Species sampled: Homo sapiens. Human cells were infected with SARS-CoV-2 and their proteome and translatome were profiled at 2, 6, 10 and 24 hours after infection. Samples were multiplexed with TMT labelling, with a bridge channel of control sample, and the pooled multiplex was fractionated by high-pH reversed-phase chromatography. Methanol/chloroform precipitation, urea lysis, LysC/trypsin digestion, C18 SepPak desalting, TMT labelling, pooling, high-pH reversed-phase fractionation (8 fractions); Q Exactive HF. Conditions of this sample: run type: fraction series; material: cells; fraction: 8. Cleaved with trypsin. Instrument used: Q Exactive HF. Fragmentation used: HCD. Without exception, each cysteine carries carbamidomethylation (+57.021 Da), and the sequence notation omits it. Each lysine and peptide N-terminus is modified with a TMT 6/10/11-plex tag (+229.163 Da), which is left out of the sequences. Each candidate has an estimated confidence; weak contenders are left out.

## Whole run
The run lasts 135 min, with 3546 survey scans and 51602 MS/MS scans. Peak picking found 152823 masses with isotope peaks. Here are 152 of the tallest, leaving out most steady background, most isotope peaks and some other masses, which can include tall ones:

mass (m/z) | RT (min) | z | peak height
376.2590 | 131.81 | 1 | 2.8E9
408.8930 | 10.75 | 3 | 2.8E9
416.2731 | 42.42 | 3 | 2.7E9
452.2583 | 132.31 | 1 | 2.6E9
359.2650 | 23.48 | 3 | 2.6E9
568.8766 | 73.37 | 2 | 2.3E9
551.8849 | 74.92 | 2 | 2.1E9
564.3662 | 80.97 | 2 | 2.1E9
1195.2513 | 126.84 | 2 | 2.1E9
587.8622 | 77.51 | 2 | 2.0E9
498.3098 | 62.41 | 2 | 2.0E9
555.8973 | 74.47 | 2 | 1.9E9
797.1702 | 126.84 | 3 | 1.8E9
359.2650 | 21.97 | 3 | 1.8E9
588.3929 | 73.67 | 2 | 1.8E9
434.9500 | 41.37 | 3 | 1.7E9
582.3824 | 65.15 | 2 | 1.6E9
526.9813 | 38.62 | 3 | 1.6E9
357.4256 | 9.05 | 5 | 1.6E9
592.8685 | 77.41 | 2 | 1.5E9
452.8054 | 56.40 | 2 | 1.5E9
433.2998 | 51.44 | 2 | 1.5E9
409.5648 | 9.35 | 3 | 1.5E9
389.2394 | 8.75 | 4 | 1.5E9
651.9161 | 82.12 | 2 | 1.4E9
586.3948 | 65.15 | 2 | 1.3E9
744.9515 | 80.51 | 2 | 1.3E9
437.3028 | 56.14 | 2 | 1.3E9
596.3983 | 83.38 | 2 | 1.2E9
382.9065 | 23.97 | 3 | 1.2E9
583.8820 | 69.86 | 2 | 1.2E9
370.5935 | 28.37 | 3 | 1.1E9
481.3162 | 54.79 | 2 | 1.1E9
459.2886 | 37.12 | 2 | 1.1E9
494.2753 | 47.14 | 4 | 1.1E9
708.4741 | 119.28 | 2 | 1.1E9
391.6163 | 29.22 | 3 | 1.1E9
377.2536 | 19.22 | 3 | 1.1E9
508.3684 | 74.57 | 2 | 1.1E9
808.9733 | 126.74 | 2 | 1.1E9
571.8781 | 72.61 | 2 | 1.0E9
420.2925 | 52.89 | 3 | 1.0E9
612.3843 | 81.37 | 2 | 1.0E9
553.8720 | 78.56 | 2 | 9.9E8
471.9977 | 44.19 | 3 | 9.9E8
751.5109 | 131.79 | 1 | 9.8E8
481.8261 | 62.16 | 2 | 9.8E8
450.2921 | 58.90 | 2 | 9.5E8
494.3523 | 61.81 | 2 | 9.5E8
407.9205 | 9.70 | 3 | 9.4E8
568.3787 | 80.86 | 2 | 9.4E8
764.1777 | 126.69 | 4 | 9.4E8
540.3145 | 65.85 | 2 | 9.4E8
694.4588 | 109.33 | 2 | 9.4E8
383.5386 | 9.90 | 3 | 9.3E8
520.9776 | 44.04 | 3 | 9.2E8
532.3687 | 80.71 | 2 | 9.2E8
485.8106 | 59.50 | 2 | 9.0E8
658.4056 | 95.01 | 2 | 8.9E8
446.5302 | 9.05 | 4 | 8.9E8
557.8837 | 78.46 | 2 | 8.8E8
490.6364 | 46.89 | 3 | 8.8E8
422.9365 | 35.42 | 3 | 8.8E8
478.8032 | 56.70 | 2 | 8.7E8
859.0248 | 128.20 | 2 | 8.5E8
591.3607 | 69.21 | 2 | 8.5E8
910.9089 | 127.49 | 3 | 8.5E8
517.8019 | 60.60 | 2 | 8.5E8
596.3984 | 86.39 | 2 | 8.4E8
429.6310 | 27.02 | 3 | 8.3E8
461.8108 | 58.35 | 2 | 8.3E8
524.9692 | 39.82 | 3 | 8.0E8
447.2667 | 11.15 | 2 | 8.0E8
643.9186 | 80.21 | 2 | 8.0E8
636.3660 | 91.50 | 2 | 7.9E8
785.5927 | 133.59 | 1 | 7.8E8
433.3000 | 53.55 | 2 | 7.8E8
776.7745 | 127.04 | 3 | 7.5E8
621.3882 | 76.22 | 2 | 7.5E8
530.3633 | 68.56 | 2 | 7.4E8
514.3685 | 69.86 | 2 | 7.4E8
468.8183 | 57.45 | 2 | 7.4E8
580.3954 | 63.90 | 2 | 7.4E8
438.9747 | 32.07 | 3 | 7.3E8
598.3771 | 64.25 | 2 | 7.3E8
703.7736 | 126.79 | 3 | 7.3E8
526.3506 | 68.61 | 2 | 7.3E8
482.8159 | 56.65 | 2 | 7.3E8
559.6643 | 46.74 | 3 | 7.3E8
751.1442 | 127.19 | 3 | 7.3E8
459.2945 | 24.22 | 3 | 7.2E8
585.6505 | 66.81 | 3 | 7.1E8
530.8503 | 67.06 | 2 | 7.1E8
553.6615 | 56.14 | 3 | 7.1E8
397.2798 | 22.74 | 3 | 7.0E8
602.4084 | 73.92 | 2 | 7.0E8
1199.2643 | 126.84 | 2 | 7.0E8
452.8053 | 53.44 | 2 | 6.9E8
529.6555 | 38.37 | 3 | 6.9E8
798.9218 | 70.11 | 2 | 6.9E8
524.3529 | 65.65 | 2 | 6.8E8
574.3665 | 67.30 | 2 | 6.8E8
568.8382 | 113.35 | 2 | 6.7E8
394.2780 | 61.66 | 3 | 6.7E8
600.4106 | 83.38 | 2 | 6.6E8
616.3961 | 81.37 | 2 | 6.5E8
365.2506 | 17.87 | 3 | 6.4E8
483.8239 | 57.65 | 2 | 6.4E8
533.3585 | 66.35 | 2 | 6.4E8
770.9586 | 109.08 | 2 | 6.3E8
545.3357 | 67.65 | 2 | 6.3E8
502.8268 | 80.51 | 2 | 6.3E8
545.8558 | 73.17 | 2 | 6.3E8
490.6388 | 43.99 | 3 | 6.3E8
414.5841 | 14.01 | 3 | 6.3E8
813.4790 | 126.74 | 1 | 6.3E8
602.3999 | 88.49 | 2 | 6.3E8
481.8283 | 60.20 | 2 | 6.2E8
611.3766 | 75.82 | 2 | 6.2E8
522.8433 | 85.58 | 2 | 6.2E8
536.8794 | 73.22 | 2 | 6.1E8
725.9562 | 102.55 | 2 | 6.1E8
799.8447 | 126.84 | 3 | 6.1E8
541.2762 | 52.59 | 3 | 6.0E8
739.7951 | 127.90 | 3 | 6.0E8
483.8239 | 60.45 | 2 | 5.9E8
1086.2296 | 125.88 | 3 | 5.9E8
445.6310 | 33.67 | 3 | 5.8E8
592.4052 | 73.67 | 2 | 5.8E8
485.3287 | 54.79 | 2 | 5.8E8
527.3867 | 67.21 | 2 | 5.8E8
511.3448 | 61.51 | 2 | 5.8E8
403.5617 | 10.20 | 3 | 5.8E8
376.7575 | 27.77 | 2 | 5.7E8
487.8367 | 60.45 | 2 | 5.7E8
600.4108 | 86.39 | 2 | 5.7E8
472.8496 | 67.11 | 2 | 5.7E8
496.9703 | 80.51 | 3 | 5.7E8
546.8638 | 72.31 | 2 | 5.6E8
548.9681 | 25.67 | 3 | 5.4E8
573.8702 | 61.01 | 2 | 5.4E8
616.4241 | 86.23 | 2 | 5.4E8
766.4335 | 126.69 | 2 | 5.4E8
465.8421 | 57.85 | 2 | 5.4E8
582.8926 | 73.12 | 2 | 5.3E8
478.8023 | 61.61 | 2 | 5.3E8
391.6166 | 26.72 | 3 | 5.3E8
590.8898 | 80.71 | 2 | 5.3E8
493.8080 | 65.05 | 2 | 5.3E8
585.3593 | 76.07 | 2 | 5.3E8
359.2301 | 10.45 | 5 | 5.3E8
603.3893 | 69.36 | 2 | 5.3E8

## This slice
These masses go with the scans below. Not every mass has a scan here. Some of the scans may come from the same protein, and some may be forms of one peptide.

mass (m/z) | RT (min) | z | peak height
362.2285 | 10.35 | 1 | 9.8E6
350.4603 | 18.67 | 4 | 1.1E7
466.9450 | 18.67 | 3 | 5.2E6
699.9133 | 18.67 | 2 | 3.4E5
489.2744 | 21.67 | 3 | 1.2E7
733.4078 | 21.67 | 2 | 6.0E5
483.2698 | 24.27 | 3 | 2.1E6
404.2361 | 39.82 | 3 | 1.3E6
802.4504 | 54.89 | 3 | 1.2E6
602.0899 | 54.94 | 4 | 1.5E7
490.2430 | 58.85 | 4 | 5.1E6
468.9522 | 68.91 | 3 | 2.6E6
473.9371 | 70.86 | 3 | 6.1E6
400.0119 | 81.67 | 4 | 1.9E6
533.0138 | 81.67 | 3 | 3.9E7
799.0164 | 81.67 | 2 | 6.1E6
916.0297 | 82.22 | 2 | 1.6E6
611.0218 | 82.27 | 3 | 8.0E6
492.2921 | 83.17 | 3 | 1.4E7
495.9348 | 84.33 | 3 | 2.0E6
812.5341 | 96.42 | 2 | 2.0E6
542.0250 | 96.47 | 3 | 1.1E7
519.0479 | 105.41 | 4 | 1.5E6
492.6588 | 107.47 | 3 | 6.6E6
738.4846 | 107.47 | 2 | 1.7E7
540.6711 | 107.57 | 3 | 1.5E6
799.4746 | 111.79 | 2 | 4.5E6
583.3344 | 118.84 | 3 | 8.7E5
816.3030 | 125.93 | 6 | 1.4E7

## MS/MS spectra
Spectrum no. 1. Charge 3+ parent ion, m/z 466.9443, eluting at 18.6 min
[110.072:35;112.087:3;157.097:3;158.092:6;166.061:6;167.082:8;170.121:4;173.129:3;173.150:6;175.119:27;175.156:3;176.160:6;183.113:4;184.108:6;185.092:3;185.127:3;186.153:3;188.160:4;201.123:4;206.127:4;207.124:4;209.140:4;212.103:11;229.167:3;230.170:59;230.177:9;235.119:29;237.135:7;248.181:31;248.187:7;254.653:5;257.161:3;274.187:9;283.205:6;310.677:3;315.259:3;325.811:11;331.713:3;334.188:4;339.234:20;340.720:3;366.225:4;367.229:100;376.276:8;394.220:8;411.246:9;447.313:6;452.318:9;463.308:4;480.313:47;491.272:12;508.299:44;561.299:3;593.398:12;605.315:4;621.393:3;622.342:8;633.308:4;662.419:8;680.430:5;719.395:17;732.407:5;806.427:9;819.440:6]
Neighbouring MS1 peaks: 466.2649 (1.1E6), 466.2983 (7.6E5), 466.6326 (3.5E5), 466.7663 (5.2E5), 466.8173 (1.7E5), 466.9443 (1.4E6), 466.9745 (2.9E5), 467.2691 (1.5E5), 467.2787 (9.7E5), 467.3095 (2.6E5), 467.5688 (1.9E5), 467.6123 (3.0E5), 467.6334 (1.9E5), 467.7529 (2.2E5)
Suggested sequence: HIISPNPHVR (confidence 99%)
Assigned peaks: {"367.229": "b1+", "230.170": "whole tag", "480.313": "b2+", "508.299": "y4+", "110.072": "imm H", "235.119": "int PH", "175.119": "y1+", "339.234": "a1+", "719.395": "y6+", "491.272": "y4-NH3+", "593.398": "b3+", "212.103": "int PN", "274.187": "y2+", "411.246": "y3+", "452.318": "a2+", "806.427": "y7+", "622.342": "y5+", "394.220": "y3-NH3+", "167.082": "int SP-H2O", "662.419": "b4-H2O+", "237.135": "int HV", "158.092": "y1-NH3+", "184.108": "int PN-CO", "254.653": "y4++", "680.430": "b4+", "334.188": "int PHV", "207.124": "int PH-CO", "209.140": "int HV-CO", "605.315": "y5-NH3+", "206.127": "y3++", "201.123": "int IS", "183.113": "int IS-H2O", "173.129": "int IS-CO", "331.713": "b4-H2O++", "185.092": "int SP", "340.720": "b4++", "157.097": "int SP-CO", "257.161": "y2-NH3+", "112.087": "imm R-NH3"}

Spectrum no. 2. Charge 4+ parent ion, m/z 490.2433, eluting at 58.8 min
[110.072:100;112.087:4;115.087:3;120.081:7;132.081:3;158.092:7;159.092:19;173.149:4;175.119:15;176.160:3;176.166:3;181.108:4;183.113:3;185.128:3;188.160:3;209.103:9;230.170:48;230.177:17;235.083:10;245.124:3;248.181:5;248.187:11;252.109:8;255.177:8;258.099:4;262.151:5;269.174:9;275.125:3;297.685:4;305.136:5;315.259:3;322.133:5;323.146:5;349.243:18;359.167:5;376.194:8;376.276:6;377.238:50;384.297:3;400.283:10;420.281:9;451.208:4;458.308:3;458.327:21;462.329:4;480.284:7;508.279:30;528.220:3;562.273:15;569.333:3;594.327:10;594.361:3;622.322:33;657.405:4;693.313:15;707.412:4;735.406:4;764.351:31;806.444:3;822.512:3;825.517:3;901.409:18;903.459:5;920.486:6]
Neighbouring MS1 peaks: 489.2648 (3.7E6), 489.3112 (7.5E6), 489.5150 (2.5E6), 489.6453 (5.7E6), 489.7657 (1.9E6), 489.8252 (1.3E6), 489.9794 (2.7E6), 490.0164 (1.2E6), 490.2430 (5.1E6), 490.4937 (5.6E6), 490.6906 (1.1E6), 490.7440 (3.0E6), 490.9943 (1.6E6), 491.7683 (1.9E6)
Suggested sequence: FMNLANHHAMWNSR (confidence 99%)
Assigned peaks: {"110.072": "imm H", "377.238": "b1+", "230.170": "whole tag", "622.322": "b3+", "764.351": "y6+", "508.279": "b2+", "159.092": "imm W", "901.409": "y7+", "349.243": "a1+", "175.119": "y1+", "693.313": "y5+", "562.273": "y4+", "594.327": "a3+", "209.103": "int HA", "252.109": "int NH", "376.194": "y3+", "120.081": "imm F", "480.284": "a2+", "158.092": "y1-NH3+", "920.486": "b6+", "903.459": "b6-NH3+", "359.167": "y3-NH3+", "262.151": "y2+", "323.146": "int ANH", "181.108": "int HA-CO", "451.208": "y7++", "735.406": "b4+", "707.412": "a4+", "112.087": "imm R-NH3", "185.128": "int LA", "275.125": "int HH", "806.444": "b5+", "245.124": "y2-NH3+"}

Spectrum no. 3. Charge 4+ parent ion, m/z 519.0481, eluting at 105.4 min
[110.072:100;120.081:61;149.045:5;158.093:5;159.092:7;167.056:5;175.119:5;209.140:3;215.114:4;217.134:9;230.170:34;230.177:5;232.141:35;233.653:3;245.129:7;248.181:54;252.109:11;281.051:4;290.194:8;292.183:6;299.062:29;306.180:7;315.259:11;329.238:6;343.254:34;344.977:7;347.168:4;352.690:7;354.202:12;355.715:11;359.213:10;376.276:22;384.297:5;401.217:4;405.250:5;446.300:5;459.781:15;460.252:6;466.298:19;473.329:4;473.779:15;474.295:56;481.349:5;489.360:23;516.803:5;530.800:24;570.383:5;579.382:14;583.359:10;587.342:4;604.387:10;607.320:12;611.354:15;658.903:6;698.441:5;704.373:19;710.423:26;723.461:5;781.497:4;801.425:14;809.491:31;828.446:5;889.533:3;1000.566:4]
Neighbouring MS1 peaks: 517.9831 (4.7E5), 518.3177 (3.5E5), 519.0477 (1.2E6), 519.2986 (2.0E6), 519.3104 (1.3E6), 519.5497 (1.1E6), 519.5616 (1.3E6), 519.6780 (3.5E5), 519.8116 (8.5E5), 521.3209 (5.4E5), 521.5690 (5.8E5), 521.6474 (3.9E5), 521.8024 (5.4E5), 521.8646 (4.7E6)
Suggested sequence: VHLMVHNLVPPFLDGR (confidence 99%)
Assigned peaks: {"110.072": "imm H", "120.081": "imm F", "232.141": "y2+", "230.170": "whole tag", "809.491": "b5+", "710.423": "b4+", "530.800": "b7++", "704.373": "y6+", "466.298": "b2+", "473.779": "b6++", "579.382": "b3+", "801.425": "y7+", "607.320": "y5+", "354.202": "b7+++", "252.109": "int HN", "355.715": "b4++", "217.134": "int PF-CO", "290.194": "b3++", "245.129": "int PF", "352.690": "y6++", "460.252": "y4+", "329.238": "b1+", "175.119": "y1+", "405.250": "b5++", "158.093": "y1-NH3+", "215.114": "y2-NH3+", "587.342": "b8++", "347.168": "y3+", "401.217": "y7++", "781.497": "a5+", "233.653": "b2++"}

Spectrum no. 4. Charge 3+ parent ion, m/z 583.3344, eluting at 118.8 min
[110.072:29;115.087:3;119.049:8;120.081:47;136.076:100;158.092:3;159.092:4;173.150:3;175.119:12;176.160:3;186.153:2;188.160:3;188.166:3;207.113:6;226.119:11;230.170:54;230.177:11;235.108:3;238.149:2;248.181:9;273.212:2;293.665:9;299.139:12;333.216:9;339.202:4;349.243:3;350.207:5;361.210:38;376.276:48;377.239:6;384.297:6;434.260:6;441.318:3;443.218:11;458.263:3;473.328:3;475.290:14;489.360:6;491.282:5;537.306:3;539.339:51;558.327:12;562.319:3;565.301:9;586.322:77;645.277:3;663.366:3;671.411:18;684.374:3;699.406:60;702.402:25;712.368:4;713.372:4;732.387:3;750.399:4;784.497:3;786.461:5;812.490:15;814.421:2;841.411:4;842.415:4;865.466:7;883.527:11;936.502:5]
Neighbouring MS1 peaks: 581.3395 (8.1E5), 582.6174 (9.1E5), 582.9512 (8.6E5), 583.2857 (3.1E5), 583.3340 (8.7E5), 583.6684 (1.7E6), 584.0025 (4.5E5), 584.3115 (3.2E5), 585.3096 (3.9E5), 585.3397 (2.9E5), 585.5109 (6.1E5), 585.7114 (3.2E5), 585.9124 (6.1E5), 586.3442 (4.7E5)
Suggested sequence: MPQLLAYYYK (confidence 99%)
Assigned peaks: {"136.076": "imm Y", "586.322": "b3+", "699.406": "b4+", "230.170": "whole tag", "539.339": "y2+", "376.276": "y1+", "361.210": "b1+", "702.402": "y3+", "671.411": "a4+", "812.490": "b5+", "558.327": "a3+", "226.119": "int PQ", "883.527": "b6+", "333.216": "a1+", "865.466": "y4+", "207.113": "int AY-CO", "936.502": "y5+", "339.202": "int PQL", "458.263": "b2+", "784.497": "a5+", "235.108": "int AY"}

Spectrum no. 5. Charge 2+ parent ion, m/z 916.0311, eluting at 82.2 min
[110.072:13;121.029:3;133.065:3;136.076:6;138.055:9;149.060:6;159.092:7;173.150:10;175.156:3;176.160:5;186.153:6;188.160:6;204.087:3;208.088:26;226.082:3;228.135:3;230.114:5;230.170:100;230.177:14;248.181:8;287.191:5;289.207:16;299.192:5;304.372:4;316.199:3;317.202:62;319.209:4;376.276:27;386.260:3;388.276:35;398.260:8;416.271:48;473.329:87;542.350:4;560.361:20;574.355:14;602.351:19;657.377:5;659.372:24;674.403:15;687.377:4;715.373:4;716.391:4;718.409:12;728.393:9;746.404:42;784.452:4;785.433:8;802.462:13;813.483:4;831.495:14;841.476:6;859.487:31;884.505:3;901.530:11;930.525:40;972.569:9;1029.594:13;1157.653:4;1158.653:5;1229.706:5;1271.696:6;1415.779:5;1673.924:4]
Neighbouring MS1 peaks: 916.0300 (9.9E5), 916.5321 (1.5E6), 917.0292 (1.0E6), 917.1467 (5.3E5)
Suggested sequence: SVWGSLAVQNSPK (confidence 99%)
Assigned peaks: {"230.170": "whole tag", "473.329": "y2+", "317.202": "b1+", "416.271": "b2+", "746.404": "b5+", "930.525": "b7+", "388.276": "a2+", "859.487": "b6+", "376.276": "y1+", "659.372": "b4+", "560.361": "y3+", "602.351": "b3+", "289.207": "a1+", "674.403": "y4+", "574.355": "a3+", "831.495": "a6+", "802.462": "y5+", "1029.594": "b8+", "718.409": "a5+", "901.530": "y6+", "728.393": "b5-H2O+", "972.569": "y7+", "785.433": "y5-NH3+", "398.260": "b2-H2O+", "159.092": "imm W", "1271.696": "b10+", "841.476": "b6-H2O+", "657.377": "y4-NH3+", "1158.653": "b9+ isotope", "1229.706": "y10+", "1415.779": "y11+", "542.350": "y3-H2O+", "784.452": "y5-H2O+", "1157.653": "b9+", "228.135": "int VQ", "884.505": "y6-NH3+"}

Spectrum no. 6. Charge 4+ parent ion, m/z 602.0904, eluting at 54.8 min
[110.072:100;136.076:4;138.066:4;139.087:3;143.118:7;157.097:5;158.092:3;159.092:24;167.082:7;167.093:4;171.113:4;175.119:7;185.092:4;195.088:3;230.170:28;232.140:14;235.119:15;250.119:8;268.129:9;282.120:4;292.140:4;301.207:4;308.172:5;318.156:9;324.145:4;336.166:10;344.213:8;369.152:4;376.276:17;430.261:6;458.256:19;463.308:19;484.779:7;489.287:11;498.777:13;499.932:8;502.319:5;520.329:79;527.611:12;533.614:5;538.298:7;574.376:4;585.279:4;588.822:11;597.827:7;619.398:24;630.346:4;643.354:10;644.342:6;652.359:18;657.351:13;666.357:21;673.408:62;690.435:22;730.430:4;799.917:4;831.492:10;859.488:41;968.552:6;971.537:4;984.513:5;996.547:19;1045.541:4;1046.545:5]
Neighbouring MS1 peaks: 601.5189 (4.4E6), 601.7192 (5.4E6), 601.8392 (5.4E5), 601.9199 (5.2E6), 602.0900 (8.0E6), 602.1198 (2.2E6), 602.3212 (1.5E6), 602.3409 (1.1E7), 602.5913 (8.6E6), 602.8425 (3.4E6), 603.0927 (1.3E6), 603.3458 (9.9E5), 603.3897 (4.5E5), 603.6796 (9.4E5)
Suggested sequence: ATSLAWHPTHPSTVAVGSK (confidence 99%)
Assigned peaks: {"110.072": "imm H", "520.329": "y3+", "673.408": "b5+", "859.488": "b6+", "230.170": "whole tag", "159.092": "imm W", "619.398": "y4+", "690.435": "y5+", "666.357": "b10++", "463.308": "y2+", "996.547": "b7+", "376.276": "y1+", "235.119": "int HP", "498.777": "b7++", "657.351": "b10-H2O++", "489.287": "b3+", "588.822": "b9-H2O++", "336.166": "int HPT", "831.492": "a6+", "318.156": "int HPT-H2O", "538.298": "b8-H2O++", "597.827": "b9++", "143.118": "int VA-CO", "167.082": "int PS-H2O", "968.552": "a7+", "157.097": "int VG", "502.319": "y3-H2O+", "171.113": "int VA", "324.145": "int WH", "185.092": "int PS", "799.917": "b13-H2O++", "301.207": "b1+"}

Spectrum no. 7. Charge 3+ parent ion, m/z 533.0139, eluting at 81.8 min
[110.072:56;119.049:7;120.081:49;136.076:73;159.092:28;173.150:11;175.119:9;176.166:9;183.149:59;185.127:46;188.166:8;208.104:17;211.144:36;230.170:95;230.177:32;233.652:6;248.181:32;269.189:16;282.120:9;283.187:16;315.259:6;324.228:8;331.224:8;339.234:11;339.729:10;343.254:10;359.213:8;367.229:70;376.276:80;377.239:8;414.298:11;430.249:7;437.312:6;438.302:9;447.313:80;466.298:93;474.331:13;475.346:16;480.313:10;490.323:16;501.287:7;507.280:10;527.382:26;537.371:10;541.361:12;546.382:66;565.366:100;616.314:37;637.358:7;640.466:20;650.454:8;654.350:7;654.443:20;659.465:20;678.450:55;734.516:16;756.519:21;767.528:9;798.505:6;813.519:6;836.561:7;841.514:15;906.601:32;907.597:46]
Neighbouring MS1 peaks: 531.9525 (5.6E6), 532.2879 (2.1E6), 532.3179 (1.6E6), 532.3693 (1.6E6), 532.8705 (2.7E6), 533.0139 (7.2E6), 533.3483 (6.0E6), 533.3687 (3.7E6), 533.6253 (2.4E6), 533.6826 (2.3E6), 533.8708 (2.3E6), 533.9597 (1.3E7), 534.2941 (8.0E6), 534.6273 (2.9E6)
Suggested sequence: HVVLYPLVAK (confidence 99%)
Assigned peaks: {"565.366": "b3+", "230.170": "whole tag", "466.298": "b2+", "447.313": "y2+", "376.276": "y1+", "136.076": "imm Y", "367.229": "b1+", "546.382": "y3+", "183.149": "int PL-CO", "110.072": "imm H", "678.450": "b4+", "211.144": "int PL", "756.519": "y5+", "659.465": "y4+", "283.187": "b3++", "841.514": "b5+", "339.234": "a1+", "339.729": "b4++", "537.371": "a3+", "438.302": "a2+", "650.454": "a4+", "813.519": "a5+", "233.652": "b2++"}

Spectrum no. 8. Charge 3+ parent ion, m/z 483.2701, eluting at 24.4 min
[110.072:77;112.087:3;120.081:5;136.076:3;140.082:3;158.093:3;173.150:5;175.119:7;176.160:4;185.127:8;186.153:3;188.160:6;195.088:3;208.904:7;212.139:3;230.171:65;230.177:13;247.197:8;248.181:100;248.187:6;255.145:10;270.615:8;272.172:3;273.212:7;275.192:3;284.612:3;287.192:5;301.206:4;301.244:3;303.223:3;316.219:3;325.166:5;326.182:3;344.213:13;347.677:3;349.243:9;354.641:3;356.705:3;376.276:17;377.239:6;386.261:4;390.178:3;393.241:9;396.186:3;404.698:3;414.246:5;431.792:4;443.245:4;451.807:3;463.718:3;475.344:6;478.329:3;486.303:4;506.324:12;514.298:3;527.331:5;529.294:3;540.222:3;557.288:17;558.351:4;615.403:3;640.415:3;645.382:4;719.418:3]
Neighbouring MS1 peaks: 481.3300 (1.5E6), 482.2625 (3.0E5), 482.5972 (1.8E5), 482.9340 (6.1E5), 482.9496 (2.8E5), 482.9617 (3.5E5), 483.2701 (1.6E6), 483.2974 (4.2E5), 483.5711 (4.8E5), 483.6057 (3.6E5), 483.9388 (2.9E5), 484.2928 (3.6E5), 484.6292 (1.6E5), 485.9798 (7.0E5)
Suggested sequence: GS(-h2o)SNHNLLAAPR (confidence 45%); else GSS(-h2o)NHNLLAAPR (confidence 45%)
Same sequence; the site is what is uncertain.
Assigned peaks under the best match: {"110.072": "imm H", "230.171": "whole tag", "557.288": "b4+", "255.145": "y2-NH3+", "175.119": "y1+", "287.192": "b1+", "527.331": "y5+", "414.246": "y4+", "443.245": "b3+", "640.415": "y6+", "529.294": "a4+", "272.172": "y2+", "347.677": "b5++", "158.093": "y1-NH3+", "396.186": "b6-NH3++", "404.698": "b6++", "112.087": "imm R-NH3", "326.182": "y3-NH3+"}

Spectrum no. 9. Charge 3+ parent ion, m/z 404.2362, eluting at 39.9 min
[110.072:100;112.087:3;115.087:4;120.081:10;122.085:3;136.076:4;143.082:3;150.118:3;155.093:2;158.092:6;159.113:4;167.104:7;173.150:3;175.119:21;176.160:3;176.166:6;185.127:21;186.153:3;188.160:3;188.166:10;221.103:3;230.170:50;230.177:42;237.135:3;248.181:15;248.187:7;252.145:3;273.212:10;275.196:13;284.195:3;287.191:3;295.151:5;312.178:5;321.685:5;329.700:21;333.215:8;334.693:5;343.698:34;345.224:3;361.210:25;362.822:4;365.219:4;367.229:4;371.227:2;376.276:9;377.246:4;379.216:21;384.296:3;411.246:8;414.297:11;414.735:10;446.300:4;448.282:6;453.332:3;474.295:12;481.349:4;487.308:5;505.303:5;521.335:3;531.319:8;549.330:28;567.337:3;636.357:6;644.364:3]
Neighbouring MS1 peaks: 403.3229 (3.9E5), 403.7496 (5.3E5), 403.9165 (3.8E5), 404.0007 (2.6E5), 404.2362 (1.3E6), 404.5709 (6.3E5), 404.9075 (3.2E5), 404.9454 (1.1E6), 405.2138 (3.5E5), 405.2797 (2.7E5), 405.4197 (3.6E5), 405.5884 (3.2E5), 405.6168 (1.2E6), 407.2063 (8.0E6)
Suggested sequence: MLTS(-h2o)GVVHR (confidence 75%); else something unlisted (confidence 25%)
Assigned peaks: {"110.072": "imm H", "230.170": "whole tag", "361.210": "b1+", "175.119": "y1+", "474.295": "b2+", "411.246": "y3+", "333.215": "a1+", "636.357": "y6+", "158.092": "y1-NH3+", "312.178": "y2+", "295.151": "y2-NH3+", "446.300": "a2+", "567.337": "y5+", "644.364": "b4+", "112.087": "imm R-NH3"}

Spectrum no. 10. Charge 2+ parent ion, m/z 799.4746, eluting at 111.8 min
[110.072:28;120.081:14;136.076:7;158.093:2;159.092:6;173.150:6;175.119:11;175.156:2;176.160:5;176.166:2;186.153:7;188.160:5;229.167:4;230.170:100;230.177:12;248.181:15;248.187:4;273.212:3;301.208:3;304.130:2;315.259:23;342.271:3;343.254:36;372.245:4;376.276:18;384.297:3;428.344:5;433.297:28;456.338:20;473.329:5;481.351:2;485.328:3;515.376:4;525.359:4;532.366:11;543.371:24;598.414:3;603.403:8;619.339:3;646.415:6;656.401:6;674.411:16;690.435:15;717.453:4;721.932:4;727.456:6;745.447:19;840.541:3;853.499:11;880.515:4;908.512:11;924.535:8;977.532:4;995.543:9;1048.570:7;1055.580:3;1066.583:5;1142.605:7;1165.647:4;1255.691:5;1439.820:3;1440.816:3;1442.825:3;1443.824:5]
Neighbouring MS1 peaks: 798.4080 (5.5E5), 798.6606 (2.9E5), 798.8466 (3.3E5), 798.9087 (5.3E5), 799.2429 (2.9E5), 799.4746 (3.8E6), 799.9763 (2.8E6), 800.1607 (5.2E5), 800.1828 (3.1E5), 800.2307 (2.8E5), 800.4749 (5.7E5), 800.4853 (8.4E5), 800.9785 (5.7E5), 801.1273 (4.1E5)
Suggested sequence: LLSMAYSAVGK (confidence 99%)
Assigned peaks: {"230.170": "whole tag", "343.254": "b1+", "433.297": "y2+", "543.371": "b3+", "315.259": "a1+", "456.338": "b2+", "745.447": "b5+", "376.276": "y1+", "674.411": "b4+", "690.435": "y5+", "908.512": "b6+", "532.366": "y3+", "853.499": "y6+", "995.543": "b7+", "603.403": "y4+", "924.535": "y7+", "1142.605": "y9+", "136.076": "imm Y", "1048.570": "b8-H2O+", "656.401": "b4-H2O+", "646.415": "a4+", "428.344": "a2+", "1066.583": "b8+", "1255.691": "y10+", "977.532": "b7-H2O+", "525.359": "b3-H2O+", "515.376": "a3+", "717.453": "a5+", "880.515": "a6+", "1165.647": "b9+", "619.339": "y10-H2O++", "1055.580": "y8+"}

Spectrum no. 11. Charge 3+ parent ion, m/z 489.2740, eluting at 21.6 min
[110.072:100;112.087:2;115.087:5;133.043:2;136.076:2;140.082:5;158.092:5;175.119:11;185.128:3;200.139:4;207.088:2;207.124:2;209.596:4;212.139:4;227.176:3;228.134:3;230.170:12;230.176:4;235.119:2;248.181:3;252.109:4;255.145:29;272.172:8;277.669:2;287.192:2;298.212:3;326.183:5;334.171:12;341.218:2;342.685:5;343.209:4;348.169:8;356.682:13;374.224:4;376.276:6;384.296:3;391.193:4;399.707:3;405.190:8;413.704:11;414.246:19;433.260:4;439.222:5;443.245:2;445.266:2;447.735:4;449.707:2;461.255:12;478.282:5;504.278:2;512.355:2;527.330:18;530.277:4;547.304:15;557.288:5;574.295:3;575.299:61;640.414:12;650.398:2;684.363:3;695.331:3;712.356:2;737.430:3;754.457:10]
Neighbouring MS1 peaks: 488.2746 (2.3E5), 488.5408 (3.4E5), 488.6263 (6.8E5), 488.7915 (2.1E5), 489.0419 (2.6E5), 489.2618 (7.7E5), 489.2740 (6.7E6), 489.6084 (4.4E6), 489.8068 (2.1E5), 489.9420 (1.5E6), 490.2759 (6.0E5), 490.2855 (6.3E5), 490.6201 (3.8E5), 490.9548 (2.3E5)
Suggested sequence: GSSNHNLLAAPR (confidence 99%)
Assigned peaks: {"110.072": "imm H", "575.299": "b4+", "255.145": "y2-NH3+", "414.246": "y4+", "527.330": "y5+", "547.304": "a4+", "356.682": "b5++", "640.414": "y6+", "230.170": "whole tag", "461.255": "b3+", "175.119": "y1+", "413.704": "b6++", "754.457": "y7+", "348.169": "b5-NH3++", "272.172": "y2+", "405.190": "b6-NH3++", "326.183": "y3-NH3+", "158.092": "y1-NH3+", "557.288": "b4-H2O+", "343.209": "y3+", "252.109": "int NH", "374.224": "b2+", "433.260": "a3+", "200.139": "int NL-CO", "298.212": "int LLA", "737.430": "y7-NH3+", "227.176": "int LL", "228.134": "int NL", "684.363": "a5+", "185.128": "int LA", "695.331": "b5-NH3+", "341.218": "int NLL", "712.356": "b5+", "112.087": "imm R-NH3", "443.245": "b3-H2O+", "287.192": "b1+"}

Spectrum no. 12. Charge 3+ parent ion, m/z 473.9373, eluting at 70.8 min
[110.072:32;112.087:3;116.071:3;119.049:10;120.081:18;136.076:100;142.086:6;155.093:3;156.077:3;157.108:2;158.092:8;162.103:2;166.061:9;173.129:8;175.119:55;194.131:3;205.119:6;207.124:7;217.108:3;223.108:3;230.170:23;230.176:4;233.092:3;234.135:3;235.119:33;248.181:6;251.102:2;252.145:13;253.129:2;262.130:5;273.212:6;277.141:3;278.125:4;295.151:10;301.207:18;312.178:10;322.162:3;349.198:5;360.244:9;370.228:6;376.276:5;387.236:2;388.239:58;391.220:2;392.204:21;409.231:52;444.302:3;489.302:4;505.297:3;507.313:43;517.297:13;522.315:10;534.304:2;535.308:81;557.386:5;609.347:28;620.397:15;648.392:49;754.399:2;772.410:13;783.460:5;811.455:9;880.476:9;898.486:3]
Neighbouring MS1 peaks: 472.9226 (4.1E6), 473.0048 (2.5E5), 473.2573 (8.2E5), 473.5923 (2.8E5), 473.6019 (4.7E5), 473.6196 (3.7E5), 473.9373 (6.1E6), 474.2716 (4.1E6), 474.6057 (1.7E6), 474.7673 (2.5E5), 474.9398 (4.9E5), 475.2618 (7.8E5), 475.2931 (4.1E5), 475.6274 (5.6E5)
Suggested sequence: ASFLYSLPHR (confidence 99%)
Assigned peaks: {"136.076": "imm Y", "535.308": "b3+", "388.239": "b2+", "175.119": "y1+", "409.231": "y3+", "648.392": "b4+", "507.313": "a3+", "235.119": "int PH", "110.072": "imm H", "609.347": "y5+", "230.170": "whole tag", "392.204": "y3-NH3+", "120.081": "imm F", "301.207": "b1+", "620.397": "a4+", "772.410": "y6+", "517.297": "b3-H2O+", "312.178": "y2+", "295.151": "y2-NH3+", "522.315": "y4+", "360.244": "a2+", "811.455": "b5+", "880.476": "b6-H2O+", "158.092": "y1-NH3+", "207.124": "int PH-CO", "273.212": "a1+", "205.119": "y3++", "370.228": "b2-H2O+", "783.460": "a5+", "233.092": "int YS-H2O", "223.108": "int YS-CO", "898.486": "b6+", "112.087": "imm R-NH3", "251.102": "int YS", "157.108": "y1-H2O+", "754.399": "y6-H2O+", "391.220": "y3-H2O+"}

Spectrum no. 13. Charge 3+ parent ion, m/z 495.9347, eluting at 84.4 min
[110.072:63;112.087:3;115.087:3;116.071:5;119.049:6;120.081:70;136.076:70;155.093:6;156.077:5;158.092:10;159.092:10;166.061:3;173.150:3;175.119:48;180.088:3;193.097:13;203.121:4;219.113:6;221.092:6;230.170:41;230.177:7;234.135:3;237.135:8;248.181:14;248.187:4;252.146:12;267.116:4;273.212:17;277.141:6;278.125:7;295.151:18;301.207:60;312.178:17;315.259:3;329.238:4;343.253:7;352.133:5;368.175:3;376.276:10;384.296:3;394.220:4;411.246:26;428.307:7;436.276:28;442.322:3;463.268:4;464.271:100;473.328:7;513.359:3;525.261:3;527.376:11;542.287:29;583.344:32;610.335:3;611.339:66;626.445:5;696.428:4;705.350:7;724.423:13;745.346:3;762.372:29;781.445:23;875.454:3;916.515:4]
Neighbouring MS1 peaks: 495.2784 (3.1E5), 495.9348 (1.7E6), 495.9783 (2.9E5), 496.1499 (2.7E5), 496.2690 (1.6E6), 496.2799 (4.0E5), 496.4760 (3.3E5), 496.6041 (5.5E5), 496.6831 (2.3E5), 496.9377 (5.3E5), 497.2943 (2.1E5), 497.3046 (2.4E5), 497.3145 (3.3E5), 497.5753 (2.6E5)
Suggested sequence: AYFLGYMVHR (confidence 99%)
Assigned peaks: {"464.271": "b2+", "136.076": "imm Y", "120.081": "imm F", "611.339": "b3+", "110.072": "imm H", "301.207": "b1+", "175.119": "y1+", "230.170": "whole tag", "583.344": "a3+", "542.287": "y4+", "762.372": "y6+", "436.276": "a2+", "411.246": "y3+", "781.445": "b5+", "295.151": "y2-NH3+", "312.178": "y2+", "273.212": "a1+", "724.423": "b4+", "193.097": "int GY-CO", "158.092": "y1-NH3+", "237.135": "int VH", "705.350": "y5+", "221.092": "int GY", "352.133": "int GYM", "394.220": "y3-NH3+", "696.428": "a4+", "368.175": "int MVH", "525.261": "y4-NH3+", "112.087": "imm R-NH3", "875.454": "y7+", "745.346": "y6-NH3+"}

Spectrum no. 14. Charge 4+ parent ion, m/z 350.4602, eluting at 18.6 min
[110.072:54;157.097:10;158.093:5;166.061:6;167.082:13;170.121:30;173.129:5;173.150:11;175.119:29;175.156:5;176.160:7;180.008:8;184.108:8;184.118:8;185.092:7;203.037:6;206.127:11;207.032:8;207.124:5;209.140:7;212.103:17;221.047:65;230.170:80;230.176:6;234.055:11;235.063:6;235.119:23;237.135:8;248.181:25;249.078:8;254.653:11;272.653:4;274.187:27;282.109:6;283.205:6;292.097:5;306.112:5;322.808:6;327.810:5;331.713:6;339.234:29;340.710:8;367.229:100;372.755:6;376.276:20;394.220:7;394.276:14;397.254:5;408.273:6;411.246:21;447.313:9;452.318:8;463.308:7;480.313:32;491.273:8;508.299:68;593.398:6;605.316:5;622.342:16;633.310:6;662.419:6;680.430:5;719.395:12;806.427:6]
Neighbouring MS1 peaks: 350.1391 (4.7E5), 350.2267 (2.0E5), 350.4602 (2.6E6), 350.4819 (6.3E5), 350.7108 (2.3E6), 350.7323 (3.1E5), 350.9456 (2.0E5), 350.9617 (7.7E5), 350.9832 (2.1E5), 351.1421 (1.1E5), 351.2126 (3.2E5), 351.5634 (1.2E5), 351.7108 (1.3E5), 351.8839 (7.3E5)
The same neutral mass as scan 1, at another charge and at about the same time. Recurring here: that scan's y2+, y3+, y3++, y4+, y4++, y5+, y6+ and y7+.
Suggested sequence: HIISPNPHVR (confidence 99%)
Assigned peaks: {"367.229": "b1+", "230.170": "whole tag", "508.299": "y4+", "110.072": "imm H", "480.313": "b2+", "339.234": "a1+", "175.119": "y1+", "274.187": "y2+", "235.119": "int PH", "411.246": "y3+", "212.103": "int PN", "622.342": "y5+", "167.082": "int SP-H2O", "719.395": "y6+", "254.653": "y4++", "206.127": "y3++", "157.097": "int SP-CO", "491.273": "y4-NH3+", "184.118": "b1++", "237.135": "int HV", "184.108": "int PN-CO", "452.318": "a2+", "185.092": "int SP", "394.220": "y3-NH3+", "209.140": "int HV-CO", "806.427": "y7+", "593.398": "b3+", "662.419": "b4-H2O+", "331.713": "b4-H2O++", "207.124": "int PH-CO", "680.430": "b4+", "158.093": "y1-NH3+", "605.316": "y5-NH3+"}

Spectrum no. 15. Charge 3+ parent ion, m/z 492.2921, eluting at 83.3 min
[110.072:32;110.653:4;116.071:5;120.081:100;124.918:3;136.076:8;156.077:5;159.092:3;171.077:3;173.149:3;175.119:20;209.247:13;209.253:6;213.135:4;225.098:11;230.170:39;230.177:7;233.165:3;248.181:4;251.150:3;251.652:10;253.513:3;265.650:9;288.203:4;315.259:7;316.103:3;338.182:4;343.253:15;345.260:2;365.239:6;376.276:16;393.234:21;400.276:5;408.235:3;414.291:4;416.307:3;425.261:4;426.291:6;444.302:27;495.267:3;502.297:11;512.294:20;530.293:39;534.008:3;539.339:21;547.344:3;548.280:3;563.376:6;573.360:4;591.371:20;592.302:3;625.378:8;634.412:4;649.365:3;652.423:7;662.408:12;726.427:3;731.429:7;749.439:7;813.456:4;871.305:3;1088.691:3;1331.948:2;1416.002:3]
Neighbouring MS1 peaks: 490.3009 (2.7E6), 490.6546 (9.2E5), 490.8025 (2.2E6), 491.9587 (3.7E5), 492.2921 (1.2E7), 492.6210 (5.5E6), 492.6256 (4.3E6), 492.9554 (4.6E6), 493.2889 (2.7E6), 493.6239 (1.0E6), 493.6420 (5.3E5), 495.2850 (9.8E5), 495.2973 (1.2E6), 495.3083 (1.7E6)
Suggested sequence: LTFASTLSHLR (confidence 99%)
Assigned peaks: {"120.081": "imm F", "230.170": "whole tag", "110.072": "imm H", "444.302": "b2+", "512.294": "y4+", "591.371": "b3+", "175.119": "y1+", "343.253": "b1+", "662.408": "b4+", "225.098": "int SH", "625.378": "y5+", "315.259": "a1+", "749.439": "b5+", "731.429": "b5-H2O+", "563.376": "a3+", "426.291": "b2-H2O+", "634.412": "a4+", "288.203": "y2+", "813.456": "y7+", "213.135": "y3++", "338.182": "int LSH", "425.261": "y3+", "573.360": "b3-H2O+", "408.235": "y3-NH3+", "726.427": "y6+", "495.267": "y4-NH3+", "416.307": "a2+", "251.150": "int HL"}

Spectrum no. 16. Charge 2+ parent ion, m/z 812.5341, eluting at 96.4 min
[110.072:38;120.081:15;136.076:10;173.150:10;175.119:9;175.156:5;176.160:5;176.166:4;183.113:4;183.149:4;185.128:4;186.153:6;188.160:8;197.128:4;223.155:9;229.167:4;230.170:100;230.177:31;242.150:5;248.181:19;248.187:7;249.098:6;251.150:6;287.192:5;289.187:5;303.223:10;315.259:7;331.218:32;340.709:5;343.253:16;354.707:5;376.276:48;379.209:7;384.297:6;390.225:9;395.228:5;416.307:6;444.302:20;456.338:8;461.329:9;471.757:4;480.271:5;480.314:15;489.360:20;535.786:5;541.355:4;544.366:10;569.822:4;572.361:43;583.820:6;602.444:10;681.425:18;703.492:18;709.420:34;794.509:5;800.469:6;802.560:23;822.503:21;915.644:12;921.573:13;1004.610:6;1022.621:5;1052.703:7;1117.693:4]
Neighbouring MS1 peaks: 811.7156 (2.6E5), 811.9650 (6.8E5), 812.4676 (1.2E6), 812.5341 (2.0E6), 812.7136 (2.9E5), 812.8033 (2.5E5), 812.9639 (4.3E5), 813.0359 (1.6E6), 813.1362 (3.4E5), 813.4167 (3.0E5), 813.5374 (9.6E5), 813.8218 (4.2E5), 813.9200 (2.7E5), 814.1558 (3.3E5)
Suggested sequence: TLQHIVTLLK (confidence 99%)
Assigned peaks: {"230.170": "whole tag", "376.276": "y1+", "572.361": "b3+", "110.072": "imm H", "709.420": "b4+", "331.218": "b1+", "802.560": "y5+", "822.503": "b5+", "489.360": "y2+", "444.302": "b2+", "703.492": "y4+", "681.425": "a4+", "921.573": "b6+", "915.644": "y6+", "303.223": "a1+", "544.366": "a3+", "602.444": "y3+", "223.155": "int HI-CO", "1052.703": "y7+", "379.209": "int LQH", "416.307": "a2+", "1004.610": "b7-H2O+", "251.150": "int HI", "1022.621": "b7+", "242.150": "int LQ", "794.509": "a5+", "1117.693": "b8-H2O+"}

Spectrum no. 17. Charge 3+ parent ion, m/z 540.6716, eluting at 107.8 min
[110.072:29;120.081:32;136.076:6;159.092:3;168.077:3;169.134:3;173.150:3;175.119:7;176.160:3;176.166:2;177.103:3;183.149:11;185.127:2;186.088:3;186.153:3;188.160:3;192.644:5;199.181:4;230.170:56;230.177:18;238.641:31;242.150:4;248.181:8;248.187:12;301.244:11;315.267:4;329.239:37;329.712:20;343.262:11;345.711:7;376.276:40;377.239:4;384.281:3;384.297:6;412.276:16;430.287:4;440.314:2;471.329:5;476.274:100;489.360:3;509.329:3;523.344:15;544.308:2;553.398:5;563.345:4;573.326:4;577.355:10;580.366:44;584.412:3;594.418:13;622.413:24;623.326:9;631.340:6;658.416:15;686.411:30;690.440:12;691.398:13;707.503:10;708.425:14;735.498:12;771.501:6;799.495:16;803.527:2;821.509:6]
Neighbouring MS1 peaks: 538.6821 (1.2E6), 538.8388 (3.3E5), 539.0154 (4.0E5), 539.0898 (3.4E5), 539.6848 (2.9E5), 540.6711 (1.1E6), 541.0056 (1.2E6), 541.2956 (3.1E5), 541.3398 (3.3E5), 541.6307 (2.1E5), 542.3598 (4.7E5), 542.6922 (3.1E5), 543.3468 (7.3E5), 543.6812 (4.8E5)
Suggested sequence: VM(ox)PLIIQGFK (confidence 99%)
Assigned peaks: {"476.274": "b2+", "230.170": "whole tag", "580.366": "y3+", "376.276": "y1+", "329.239": "b1+", "120.081": "imm F", "686.411": "b4+", "622.413": "b4-CH4SO+", "799.495": "b5+", "412.276": "b2-CH4SO+", "658.416": "a4+", "523.344": "y2+", "708.425": "y4+", "691.398": "y4-NH3+", "735.498": "b5-CH4SO+", "301.244": "a1+", "821.509": "y5+", "771.501": "a5+", "563.345": "y3-NH3+", "573.326": "b3+", "242.150": "int IQ", "186.088": "int QG", "509.329": "b3-CH4SO+"}

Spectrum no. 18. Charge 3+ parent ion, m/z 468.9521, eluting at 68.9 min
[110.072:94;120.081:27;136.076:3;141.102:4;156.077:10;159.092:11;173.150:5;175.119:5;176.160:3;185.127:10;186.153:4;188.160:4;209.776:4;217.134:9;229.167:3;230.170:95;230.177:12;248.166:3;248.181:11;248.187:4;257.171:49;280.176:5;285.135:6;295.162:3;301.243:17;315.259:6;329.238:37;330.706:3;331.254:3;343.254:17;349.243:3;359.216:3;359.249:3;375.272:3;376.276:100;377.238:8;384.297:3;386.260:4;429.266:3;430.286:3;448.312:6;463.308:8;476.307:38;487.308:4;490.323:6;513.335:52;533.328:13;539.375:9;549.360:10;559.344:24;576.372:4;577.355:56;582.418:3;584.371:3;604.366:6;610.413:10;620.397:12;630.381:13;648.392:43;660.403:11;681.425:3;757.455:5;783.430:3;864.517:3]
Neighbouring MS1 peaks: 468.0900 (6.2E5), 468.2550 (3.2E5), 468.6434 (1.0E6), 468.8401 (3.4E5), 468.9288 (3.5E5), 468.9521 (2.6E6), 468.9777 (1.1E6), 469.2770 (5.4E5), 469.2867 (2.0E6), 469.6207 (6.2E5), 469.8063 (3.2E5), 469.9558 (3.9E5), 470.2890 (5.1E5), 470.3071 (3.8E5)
Suggested sequence: VFTAPFHK (confidence 99%)
Assigned peaks: {"376.276": "y1+", "230.170": "whole tag", "110.072": "imm H", "577.355": "b3+", "513.335": "y2+", "257.171": "y2++", "648.392": "b4+", "476.307": "b2+", "329.238": "b1+", "120.081": "imm F", "559.344": "b3-H2O+", "301.243": "a1+", "630.381": "b4-H2O+", "620.397": "a4+", "660.403": "y3+", "549.360": "a3+", "448.312": "a2+", "285.135": "int FH", "757.455": "y4+", "330.706": "y3++", "359.249": "y1-NH3+"}

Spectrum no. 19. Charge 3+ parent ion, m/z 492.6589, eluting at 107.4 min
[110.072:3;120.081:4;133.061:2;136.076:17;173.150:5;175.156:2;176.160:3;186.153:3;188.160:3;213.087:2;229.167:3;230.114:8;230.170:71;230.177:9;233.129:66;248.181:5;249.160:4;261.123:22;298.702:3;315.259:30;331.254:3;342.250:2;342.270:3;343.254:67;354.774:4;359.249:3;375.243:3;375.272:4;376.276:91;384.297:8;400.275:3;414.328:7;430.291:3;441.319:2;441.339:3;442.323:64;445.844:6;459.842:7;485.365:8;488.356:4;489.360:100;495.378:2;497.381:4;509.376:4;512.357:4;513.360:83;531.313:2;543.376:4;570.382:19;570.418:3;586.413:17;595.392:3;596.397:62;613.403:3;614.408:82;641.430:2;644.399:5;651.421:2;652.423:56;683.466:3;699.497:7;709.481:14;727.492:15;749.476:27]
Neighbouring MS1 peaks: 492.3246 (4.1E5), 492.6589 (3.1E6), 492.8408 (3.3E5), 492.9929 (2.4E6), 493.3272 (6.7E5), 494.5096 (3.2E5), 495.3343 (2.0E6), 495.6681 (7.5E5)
Suggested sequence: IVATLPYIK (confidence 99%)
Assigned peaks: {"489.360": "y2+", "376.276": "y1+", "513.360": "b3+", "614.408": "b4+", "230.170": "whole tag", "343.254": "b1+", "233.129": "int PY-CO", "442.323": "b2+", "596.397": "b4-H2O+", "652.423": "y3+", "315.259": "a1+", "749.476": "y4+", "261.123": "int PY", "586.413": "a4+", "136.076": "imm Y", "727.492": "b5+", "709.481": "b5-H2O+", "485.365": "a3+", "699.497": "a5+", "414.328": "a2+", "359.249": "y1-NH3+", "375.243": "y4++"}

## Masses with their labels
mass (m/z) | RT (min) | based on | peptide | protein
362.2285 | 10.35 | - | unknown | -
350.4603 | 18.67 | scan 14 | HIISPNPHVR | ECPAS
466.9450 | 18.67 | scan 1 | HIISPNPHVR | ECPAS
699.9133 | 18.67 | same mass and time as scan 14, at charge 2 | HIISPNPHVR | ECPAS
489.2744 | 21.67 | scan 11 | GSSNHNLLAAPR | COG7
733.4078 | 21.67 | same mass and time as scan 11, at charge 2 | GSSNHNLLAAPR | COG7
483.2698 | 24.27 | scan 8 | GS(-h2o)SNHNLLAAPR (site uncertain) | COG7
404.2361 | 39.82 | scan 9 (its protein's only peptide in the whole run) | MLTS(-h2o)GVVHR (uncertain) | DHX38, if the peptide is right (rests on one peptide)
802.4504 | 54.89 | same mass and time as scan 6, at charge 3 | ATSLAWHPTHPSTVAVGSK | DDB2
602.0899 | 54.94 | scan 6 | ATSLAWHPTHPSTVAVGSK | DDB2
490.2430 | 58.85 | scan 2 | FMNLANHHAMWNSR | ECPAS
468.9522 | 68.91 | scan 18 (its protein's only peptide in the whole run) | VFTAPFHK | XPR1 (rests on one peptide)
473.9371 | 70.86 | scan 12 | ASFLYSLPHR | DDB2
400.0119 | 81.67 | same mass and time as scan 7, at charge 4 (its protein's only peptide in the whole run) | HVVLYPLVAK | AIP (rests on one peptide)
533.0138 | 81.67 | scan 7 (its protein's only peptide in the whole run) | HVVLYPLVAK | AIP (rests on one peptide)
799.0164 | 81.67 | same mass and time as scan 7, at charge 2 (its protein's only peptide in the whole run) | HVVLYPLVAK | AIP (rests on one peptide)
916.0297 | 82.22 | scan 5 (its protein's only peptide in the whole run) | SVWGSLAVQNSPK | NELFE (rests on one peptide)
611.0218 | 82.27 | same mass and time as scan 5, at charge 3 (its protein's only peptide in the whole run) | SVWGSLAVQNSPK | NELFE (rests on one peptide)
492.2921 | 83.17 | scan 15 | LTFASTLSHLR | POLR2B
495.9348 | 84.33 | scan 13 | AYFLGYMVHR | POLR2B
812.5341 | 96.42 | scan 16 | TLQHIVTLLK | COG7
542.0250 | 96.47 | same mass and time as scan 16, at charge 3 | TLQHIVTLLK | COG7
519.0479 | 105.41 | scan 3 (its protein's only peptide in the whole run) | VHLMVHNLVPPFLDGR | DHX38 (rests on one peptide)
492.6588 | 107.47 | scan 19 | IVATLPYIK | POLR2B
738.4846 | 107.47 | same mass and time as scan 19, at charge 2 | IVATLPYIK | POLR2B
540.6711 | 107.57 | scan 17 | VM(ox)PLIIQGFK | SEPHS1
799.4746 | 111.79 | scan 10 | LLSMAYSAVGK | ECPAS
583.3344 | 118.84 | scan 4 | MPQLLAYYYK | COG7
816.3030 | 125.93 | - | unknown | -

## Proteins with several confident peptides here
- Scans 1, 2, 10 and 14: 3 peptides of Proteasome adapter and scaffold protein ECM29 (ECPAS, Q5VYK3). These scans cover residues 415-425, 950-959 and 1085-1098 of its 1845 residues.
- Scans 4, 8, 11 and 16: 3 peptides of Conserved oligomeric Golgi complex subunit 7 (COG7, P83436). These scans cover residues 217-226, 557-568 and 732-741 of its 770 residues.
- Scans 6 and 12: 2 peptides of DNA damage-binding protein 2 (DDB2, Q92466). These scans cover residues 114-132 and 279-288 of its 427 residues.
- Scans 13, 15 and 19: 3 peptides of DNA-directed RNA polymerase II subunit RPB2 (POLR2B, P30876). These scans cover residues 256-264, 362-371 and 473-483 of its 1174 residues.